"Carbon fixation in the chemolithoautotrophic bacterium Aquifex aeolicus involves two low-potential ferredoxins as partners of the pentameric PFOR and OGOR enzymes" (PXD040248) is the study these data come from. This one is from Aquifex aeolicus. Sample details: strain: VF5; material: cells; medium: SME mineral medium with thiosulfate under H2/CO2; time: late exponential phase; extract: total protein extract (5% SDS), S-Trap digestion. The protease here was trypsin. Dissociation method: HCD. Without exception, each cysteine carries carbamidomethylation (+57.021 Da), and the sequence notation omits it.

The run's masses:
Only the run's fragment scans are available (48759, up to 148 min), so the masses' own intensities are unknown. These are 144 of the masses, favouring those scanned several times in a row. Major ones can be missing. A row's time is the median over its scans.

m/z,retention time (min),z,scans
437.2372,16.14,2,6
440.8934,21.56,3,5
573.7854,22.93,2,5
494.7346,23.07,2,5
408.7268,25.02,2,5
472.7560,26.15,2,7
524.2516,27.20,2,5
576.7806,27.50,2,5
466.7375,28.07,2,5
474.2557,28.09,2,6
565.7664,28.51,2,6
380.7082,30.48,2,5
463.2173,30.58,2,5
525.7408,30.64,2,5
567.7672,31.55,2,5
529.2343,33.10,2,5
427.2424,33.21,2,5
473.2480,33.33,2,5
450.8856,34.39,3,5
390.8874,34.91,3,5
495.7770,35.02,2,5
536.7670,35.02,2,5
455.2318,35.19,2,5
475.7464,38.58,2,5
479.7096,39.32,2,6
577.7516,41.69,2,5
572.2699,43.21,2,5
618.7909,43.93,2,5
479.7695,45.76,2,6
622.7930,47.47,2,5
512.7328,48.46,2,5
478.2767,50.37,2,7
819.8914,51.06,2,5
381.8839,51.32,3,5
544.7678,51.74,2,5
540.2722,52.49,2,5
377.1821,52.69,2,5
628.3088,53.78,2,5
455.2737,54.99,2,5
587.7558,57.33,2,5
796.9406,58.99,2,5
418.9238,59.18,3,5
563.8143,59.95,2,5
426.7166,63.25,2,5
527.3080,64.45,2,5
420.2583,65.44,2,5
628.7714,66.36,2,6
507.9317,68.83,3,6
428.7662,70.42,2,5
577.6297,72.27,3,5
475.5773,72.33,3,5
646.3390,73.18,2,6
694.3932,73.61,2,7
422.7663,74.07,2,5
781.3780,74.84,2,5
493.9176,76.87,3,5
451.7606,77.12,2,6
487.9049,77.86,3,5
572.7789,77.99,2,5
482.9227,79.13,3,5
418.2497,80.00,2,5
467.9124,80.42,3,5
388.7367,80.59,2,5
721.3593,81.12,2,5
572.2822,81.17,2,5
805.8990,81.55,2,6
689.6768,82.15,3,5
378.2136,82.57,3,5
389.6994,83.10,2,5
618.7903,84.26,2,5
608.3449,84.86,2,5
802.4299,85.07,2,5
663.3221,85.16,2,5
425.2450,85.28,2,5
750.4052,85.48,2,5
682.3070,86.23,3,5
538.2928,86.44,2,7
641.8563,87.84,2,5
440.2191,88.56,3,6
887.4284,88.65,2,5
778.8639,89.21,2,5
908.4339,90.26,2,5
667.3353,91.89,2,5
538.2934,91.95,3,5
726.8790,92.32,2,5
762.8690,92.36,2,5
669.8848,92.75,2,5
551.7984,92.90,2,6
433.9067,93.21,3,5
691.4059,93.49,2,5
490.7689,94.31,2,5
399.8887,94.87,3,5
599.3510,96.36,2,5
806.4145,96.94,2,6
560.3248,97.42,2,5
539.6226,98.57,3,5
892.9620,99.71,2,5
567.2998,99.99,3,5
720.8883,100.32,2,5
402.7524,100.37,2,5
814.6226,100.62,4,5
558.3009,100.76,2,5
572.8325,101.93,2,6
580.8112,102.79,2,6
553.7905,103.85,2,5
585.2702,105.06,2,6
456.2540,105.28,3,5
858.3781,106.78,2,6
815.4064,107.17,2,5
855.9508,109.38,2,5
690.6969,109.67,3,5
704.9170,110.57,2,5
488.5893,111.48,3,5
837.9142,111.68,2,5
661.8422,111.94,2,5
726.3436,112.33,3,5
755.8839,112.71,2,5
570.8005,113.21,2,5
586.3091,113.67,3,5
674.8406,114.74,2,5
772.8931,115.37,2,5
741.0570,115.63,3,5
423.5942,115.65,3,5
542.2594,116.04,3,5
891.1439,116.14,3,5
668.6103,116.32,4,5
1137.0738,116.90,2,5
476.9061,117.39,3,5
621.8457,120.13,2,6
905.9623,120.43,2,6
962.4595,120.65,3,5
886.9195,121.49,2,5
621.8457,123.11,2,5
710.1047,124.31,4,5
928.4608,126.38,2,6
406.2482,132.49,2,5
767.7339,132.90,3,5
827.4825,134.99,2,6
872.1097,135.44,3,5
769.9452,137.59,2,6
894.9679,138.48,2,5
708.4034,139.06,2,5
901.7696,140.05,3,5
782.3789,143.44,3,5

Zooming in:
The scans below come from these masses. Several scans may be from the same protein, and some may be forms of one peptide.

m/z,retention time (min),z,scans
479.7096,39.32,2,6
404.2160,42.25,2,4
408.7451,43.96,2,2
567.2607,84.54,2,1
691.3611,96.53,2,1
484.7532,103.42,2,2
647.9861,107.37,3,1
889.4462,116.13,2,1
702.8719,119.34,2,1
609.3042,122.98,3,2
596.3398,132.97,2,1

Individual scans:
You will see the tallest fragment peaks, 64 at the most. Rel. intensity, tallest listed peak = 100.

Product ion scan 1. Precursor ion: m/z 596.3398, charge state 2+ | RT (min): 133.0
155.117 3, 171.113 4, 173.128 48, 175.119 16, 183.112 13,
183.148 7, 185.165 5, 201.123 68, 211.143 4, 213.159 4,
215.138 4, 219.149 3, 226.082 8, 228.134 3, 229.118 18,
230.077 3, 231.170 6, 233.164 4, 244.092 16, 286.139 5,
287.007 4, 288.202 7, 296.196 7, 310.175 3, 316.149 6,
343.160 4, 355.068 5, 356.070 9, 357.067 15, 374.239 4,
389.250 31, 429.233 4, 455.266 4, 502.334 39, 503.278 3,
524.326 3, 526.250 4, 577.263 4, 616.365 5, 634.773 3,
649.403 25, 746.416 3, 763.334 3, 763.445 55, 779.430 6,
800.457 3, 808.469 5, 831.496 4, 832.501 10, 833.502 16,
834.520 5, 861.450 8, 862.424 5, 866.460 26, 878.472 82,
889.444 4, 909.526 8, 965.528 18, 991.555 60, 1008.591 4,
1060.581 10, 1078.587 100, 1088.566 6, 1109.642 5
Ranking:
1. ISLDNFITLR: confident, 99%
From: Flavin-dependent thymidylate synthase (thyX, O66883)
Annotated peaks: 175.119 = y1, 288.202 = y2, 389.250 = y3, 502.334 = y4, 649.403 = y5, 763.445 = y6, 878.472 = y7, 991.555 = y8, 1078.587 = y9, 201.123 = b2, 429.233 = b4, 746.416 = y6-NH3, 861.450 = y7-NH3, 1060.581 = y9-H2O, 183.112 = b2-H2O, 296.196 = b3-H2O, 526.250 = b5-NH3, 173.128 = a2, 215.138 = int(IT), 230.077 = int(DN), 316.149 = int(SLD), 343.160 = int(LDN)
Probable second peptide in the scan: DIVSYIEGGIK, 2+, precursor 597.32. Ions: 229.118 = b2, 374.239 = y4, 503.278 = y5, 616.365 = y6, 779.430 = y7, 866.460 = y8, 965.528 = y9

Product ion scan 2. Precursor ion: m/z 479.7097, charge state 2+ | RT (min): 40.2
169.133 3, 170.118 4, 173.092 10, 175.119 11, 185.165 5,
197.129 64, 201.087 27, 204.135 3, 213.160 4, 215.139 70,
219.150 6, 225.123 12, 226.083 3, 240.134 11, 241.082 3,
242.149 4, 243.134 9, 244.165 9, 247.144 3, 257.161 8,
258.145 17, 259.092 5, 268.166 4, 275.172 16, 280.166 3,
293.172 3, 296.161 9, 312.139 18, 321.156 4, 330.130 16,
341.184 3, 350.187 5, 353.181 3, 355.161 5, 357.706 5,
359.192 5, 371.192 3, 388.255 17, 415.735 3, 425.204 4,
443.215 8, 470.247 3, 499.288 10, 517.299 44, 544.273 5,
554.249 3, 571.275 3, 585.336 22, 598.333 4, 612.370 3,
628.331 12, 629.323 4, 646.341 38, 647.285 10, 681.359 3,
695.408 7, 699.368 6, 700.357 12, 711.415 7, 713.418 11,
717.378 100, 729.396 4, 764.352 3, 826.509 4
Ranking: unknown
Part of the spectrum fits: EIAEELQK, 2+, precursor 480.25. Ions: 243.134 = b2, 275.172 = y2, 388.255 = y3, 443.215 = b4, 517.299 = y4, 646.341 = y5, 717.378 = y6

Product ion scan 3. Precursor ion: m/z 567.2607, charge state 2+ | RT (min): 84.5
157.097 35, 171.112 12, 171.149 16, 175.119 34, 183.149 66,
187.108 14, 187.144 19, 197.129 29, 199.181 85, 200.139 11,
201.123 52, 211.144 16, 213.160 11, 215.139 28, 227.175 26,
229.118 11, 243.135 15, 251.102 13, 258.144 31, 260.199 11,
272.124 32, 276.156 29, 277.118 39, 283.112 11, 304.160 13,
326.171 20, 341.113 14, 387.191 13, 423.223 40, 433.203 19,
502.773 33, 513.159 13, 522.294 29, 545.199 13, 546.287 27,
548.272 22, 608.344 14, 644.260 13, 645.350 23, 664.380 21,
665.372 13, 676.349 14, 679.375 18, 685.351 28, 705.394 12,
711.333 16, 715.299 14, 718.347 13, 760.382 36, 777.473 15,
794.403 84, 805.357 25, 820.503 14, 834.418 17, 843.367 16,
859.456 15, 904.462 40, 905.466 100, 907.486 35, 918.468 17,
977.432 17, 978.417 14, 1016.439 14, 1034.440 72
Ranking: none found
Part of the spectrum fits: EDHYVAQVDVIEER, 3+, precursor 567.94. Ions: 175.119 = y1, 304.160 = y2, 433.203 = y3, 545.199 = b4, 546.287 = y4, 760.382 = y6, 843.367 = b7, 859.456 = y7

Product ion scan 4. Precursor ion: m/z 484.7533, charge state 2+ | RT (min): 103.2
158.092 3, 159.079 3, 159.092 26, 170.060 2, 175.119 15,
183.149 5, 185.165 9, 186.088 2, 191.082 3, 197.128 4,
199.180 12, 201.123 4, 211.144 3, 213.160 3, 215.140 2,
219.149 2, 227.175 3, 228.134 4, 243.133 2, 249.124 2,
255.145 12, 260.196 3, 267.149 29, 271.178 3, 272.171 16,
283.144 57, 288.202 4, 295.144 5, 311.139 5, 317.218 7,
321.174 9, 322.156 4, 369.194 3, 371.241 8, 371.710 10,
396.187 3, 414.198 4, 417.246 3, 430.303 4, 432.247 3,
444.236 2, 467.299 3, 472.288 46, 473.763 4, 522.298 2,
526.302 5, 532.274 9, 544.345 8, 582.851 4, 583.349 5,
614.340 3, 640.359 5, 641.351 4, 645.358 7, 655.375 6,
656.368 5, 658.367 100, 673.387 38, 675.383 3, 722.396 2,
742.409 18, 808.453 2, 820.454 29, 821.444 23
Ranking:
1. FYWTVPR: confident, 99%
From: Flavin-dependent thymidylate synthase (thyX, O66883)
Annotated peaks: 175.119 = y1, 272.171 = y2, 371.241 = y3, 472.288 = y4, 658.367 = y5, 311.139 = b2, 158.092 = y1-NH3, 255.145 = y2-NH3, 228.134 = y4-NH3++, 640.359 = y5-H2O, 321.174 = y5-NH3++, 283.144 = a2, 197.128 = int(VP), 201.123 = int(TV), 159.092 = imm(W)

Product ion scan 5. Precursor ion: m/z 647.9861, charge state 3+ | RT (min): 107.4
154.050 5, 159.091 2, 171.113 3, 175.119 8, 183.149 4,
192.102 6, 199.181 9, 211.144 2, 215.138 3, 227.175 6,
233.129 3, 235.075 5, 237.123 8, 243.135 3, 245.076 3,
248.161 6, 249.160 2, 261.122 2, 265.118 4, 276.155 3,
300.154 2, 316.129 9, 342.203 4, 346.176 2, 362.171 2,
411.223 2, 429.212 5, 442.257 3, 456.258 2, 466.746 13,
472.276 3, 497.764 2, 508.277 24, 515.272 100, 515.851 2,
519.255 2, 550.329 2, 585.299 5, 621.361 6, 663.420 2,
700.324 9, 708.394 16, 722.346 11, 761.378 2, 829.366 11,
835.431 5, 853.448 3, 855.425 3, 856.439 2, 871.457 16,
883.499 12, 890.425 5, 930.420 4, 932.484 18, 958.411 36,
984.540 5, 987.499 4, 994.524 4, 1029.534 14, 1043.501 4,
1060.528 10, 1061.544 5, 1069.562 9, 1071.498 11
Ranking:
1. RGEIEDEELYSLPYTK: confident, 99%
From: Flavin-dependent thymidylate synthase (thyX, O66883)
Annotated peaks: 248.161 = y2, 411.223 = y3, 508.277 = y4, 621.361 = y5, 708.394 = y6, 871.457 = y7, 984.540 = y8, 456.258 = b4, 585.299 = b5, 700.324 = b6, 829.366 = b7, 958.411 = b8, 1071.498 = b9, 853.448 = y7-H2O, 930.420 = a8, 1043.501 = a9, 300.154 = int(GEI), 362.171 = int(PYT)

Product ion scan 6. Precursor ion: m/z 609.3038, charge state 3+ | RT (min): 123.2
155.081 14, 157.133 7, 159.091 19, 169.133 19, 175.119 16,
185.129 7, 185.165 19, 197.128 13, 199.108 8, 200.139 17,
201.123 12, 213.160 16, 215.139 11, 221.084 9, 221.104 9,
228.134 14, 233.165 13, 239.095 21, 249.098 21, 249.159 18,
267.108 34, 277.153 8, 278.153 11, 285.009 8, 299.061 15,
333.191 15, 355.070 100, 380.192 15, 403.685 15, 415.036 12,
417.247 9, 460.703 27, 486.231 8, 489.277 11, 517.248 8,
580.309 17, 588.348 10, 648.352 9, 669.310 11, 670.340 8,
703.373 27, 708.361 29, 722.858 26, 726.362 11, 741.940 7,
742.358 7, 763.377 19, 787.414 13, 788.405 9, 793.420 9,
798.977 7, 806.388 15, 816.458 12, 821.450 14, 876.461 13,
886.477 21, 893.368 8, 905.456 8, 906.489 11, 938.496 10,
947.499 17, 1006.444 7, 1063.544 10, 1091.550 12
Ranking:
1. HASPFEHNIIAFEWK: probable, 90%
From: Flavin-dependent thymidylate synthase (thyX, O66883)
Annotated peaks: 333.191 = y2, 793.420 = y6, 669.310 = b6, 403.685 = b7++, 460.703 = b8++, 517.248 = b9++, 708.361 = y11-H2O++, 159.091 = imm(W)

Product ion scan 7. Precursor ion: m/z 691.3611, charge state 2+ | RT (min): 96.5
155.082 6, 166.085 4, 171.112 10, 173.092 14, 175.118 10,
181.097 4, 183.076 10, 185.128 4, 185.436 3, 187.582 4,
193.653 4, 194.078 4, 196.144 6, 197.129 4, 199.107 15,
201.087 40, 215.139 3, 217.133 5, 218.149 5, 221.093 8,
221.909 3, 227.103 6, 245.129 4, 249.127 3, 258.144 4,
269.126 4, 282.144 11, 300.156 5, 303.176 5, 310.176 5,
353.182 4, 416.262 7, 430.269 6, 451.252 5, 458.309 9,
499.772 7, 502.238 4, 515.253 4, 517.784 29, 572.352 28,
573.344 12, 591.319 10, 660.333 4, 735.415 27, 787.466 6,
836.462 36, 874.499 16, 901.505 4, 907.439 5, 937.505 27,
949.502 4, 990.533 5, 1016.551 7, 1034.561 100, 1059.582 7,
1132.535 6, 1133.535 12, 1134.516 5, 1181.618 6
Ranking:
1. EAFPTTYGVIQR: confident, 99%
From: Flavin-dependent thymidylate synthase (thyX, O66883)
Annotated peaks: 175.118 = y1, 303.176 = y2, 416.262 = y3, 572.352 = y5, 735.415 = y6, 836.462 = y7, 937.505 = y8, 1034.561 = y9, 517.784 = y9++, 1181.618 = y10, 591.319 = y10++, 201.087 = b2, 1016.551 = y9-H2O, 183.076 = b2-H2O, 173.092 = a2, 171.112 = int(PT-CO), 181.097 = int(PT-H2O), 199.107 = int(PT), 217.133 = int(FP-CO), 245.129 = int(FP), 282.144 = int(PTT-H2O), 300.156 = int(PTT)
Probable second peptide in the scan: YGTGQSTIDGILR, 2+, precursor 690.86. Ions: 221.093 = b2, 458.309 = y4, 787.466 = y7, 874.499 = y8, 1059.582 = y10

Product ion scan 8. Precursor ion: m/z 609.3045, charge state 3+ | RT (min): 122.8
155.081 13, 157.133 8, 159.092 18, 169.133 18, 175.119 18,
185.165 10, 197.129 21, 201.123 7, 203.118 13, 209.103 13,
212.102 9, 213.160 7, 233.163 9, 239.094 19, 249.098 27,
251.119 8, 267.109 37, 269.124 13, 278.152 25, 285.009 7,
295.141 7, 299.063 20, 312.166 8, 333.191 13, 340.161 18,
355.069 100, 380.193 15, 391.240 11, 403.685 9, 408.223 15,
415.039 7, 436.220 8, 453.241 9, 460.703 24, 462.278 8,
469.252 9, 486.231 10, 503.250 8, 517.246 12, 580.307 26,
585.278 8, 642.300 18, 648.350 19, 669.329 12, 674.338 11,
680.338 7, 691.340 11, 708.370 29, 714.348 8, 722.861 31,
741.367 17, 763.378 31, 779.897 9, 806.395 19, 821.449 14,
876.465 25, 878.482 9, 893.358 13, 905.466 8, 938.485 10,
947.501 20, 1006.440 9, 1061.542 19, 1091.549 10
The same precursor as scan 6 and at about the same time. Shared peaks include scan 6's b7++, b8++, b9++ and y2.
Ranking:
1. HASPFEHNIIAFEWK: probable, 90%
From: Flavin-dependent thymidylate synthase (thyX, O66883)
Annotated peaks: 333.191 = y2, 680.338 = y5, 209.103 = b2, 403.685 = b7++, 460.703 = b8++, 517.246 = b9++, 159.092 = imm(W)

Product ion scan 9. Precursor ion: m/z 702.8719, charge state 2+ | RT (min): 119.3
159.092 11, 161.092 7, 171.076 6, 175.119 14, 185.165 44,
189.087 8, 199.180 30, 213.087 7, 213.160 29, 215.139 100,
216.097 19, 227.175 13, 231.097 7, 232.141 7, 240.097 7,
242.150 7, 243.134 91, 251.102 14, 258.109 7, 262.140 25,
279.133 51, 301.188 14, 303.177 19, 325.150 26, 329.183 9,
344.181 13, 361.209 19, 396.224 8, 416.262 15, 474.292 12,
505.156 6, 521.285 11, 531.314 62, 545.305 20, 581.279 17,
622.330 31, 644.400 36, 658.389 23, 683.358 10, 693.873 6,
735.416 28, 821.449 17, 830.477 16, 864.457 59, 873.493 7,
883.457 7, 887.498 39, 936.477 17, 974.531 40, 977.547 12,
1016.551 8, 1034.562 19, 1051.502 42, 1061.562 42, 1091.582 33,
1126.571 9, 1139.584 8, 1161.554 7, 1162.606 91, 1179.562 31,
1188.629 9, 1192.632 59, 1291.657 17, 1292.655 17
Ranking:
1. IETSSGWIGLVDK: confident, 99%
From: Flavin-dependent thymidylate synthase (thyX, O66883)
Annotated peaks: 262.140 = y2, 361.209 = y3, 474.292 = y4, 531.314 = y5, 644.400 = y6, 830.477 = y7, 887.498 = y8, 974.531 = y9, 1061.562 = y10, 1162.606 = y11, 1291.657 = y12, 243.134 = b2, 344.181 = b3, 215.139 = a2, 693.873 = precursor-H2O++, 161.092 = int(TS-CO), 171.076 = int(TS-H2O), 185.165 = int(LV-CO), 189.087 = int(TS), 213.087 = int(ET-H2O), 213.160 = int(LV), 231.097 = int(ET), 159.092 = imm(W)
Probable second peptide in the scan: LLQDDYLEIAGR, 2+, precursor 703.37. Ions: 175.119 = y1, 227.175 = b2, 232.141 = y2, 303.177 = y3, 416.262 = y4, 545.305 = y5, 658.389 = y6, 821.449 = y7, 936.477 = y8, 1051.502 = y9, 1179.562 = y10, 1292.655 = y11

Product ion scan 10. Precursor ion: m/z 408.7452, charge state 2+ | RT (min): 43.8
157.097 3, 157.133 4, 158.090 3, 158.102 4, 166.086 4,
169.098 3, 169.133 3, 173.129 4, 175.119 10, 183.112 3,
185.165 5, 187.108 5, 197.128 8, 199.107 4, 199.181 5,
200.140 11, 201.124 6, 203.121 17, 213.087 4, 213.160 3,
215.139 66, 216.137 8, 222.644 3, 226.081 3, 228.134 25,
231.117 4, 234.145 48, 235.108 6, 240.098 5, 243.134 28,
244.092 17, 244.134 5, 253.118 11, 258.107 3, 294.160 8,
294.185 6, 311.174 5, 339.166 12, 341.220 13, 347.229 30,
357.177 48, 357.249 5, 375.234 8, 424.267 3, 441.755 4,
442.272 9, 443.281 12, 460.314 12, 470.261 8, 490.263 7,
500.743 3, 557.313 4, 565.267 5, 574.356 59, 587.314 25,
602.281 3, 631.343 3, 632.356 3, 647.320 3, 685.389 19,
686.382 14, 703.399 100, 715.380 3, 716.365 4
Ranking:
1. IENLISK: confident, 99%
From: Flavin-dependent thymidylate synthase (thyX, O66883)
Annotated peaks: 234.145 = y2, 347.229 = y3, 460.314 = y4, 574.356 = y5, 703.399 = y6, 243.134 = b2, 357.177 = b3, 470.261 = b4, 216.137 = y2-H2O, 685.389 = y6-H2O, 339.166 = b3-H2O, 215.139 = a2, 173.129 = int(IS-CO), 183.112 = int(IS-H2O), 200.140 = int(NL-CO), 201.124 = int(IS), 226.081 = int(EN-H2O), 228.134 = int(NL), 244.092 = int(EN), 341.220 = int(NLI)

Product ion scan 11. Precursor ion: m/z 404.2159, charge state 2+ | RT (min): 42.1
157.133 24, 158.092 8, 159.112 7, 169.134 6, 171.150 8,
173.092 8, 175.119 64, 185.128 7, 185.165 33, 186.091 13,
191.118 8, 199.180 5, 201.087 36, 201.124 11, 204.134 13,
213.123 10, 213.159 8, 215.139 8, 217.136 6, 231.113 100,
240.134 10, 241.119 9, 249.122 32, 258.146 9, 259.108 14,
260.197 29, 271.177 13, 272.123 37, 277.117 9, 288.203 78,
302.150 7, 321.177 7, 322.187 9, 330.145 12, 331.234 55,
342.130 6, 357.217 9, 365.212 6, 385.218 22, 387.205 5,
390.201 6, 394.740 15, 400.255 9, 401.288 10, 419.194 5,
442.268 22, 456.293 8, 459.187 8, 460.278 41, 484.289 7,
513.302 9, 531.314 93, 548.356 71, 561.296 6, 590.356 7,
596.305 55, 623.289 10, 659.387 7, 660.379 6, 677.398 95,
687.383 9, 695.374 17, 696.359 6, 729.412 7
Ranking:
1. EFAEAIK: probable, 95%
From: Flavin-dependent thymidylate synthase (thyX, O66883)
Annotated peaks: 260.197 = y2, 331.234 = y3, 460.278 = y4, 531.314 = y5, 277.117 = b2, 442.268 = y4-H2O, 513.302 = y5-H2O, 660.379 = y6-H2O, 259.108 = b2-H2O, 330.145 = b3-H2O, 459.187 = b4-H2O, 249.122 = a2, 272.123 = int(AEA), 419.194 = int(FAEA)

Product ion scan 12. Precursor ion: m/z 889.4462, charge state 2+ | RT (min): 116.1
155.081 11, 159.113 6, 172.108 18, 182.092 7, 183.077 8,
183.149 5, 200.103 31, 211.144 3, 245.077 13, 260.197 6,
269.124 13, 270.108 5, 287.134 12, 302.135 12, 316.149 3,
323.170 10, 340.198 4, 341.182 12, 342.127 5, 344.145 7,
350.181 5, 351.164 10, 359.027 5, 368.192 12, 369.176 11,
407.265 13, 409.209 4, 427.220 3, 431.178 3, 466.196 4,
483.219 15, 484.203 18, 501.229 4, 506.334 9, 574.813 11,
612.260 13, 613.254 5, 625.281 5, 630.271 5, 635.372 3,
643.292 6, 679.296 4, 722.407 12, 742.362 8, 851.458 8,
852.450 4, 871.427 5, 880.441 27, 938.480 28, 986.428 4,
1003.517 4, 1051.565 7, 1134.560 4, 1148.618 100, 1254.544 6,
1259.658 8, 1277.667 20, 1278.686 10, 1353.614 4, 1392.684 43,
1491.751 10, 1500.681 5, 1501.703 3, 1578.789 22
Ranking:
1. QASVDEPISESEVFIK: confident, 99%
From: Flavin-dependent thymidylate synthase (thyX, O66883)
Annotated peaks: 260.197 = y2, 407.265 = y3, 506.334 = y4, 635.372 = y5, 722.407 = y6, 938.480 = y8, 1051.565 = y9, 1148.618 = y10, 574.813 = y10++, 1277.667 = y11, 1392.684 = y12, 1491.751 = y13, 1578.789 = y14, 200.103 = b2, 287.134 = b3, 501.229 = b5, 630.271 = b6, 1259.658 = y11-H2O, 182.092 = b2-H2O, 183.077 = b2-NH3, 269.124 = b3-H2O, 270.108 = b3-NH3, 368.192 = b4-H2O, 369.176 = b4-NH3, 483.219 = b5-H2O, 484.203 = b5-NH3, 612.260 = b6-H2O, 1254.544 = b12-H2O, 1353.614 = b13-H2O, 1500.681 = b14-H2O, 172.108 = a2, 880.441 = precursor-H2O++, 183.149 = int(PI-CO), 211.144 = int(PI), 245.077 = int(DE), 302.135 = int(SVD), 316.149 = int(SEV), 342.127 = int(DEP), 344.145 = int(VDE), 427.220 = int(EPIS), 431.178 = int(SVDE), 643.292 = int(PISESE)

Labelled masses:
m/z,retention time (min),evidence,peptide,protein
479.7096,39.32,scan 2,unknown,-
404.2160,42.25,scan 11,EFAEAIK,thyX
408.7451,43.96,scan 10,IENLISK,thyX
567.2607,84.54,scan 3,unknown,-
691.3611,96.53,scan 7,EAFPTTYGVIQR,thyX
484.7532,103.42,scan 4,FYWTVPR,thyX
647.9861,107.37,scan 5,RGEIEDEELYSLPYTK,thyX
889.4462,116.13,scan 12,QASVDEPISESEVFIK,thyX
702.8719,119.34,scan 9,IETSSGWIGLVDK,thyX
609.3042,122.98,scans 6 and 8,HASPFEHNIIAFEWK,thyX
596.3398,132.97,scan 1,ISLDNFITLR,thyX

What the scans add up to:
- Scans 1, 4, 5, 6, 7, 8, 9, 10, 11 and 12: 9 peptides of Flavin-dependent thymidylate synthase (thyX, O66883). These scans cover residues 44-58, 107-134, 143-155, 217-232, 234-240, 270-286 and 297-303 of its 317 residues.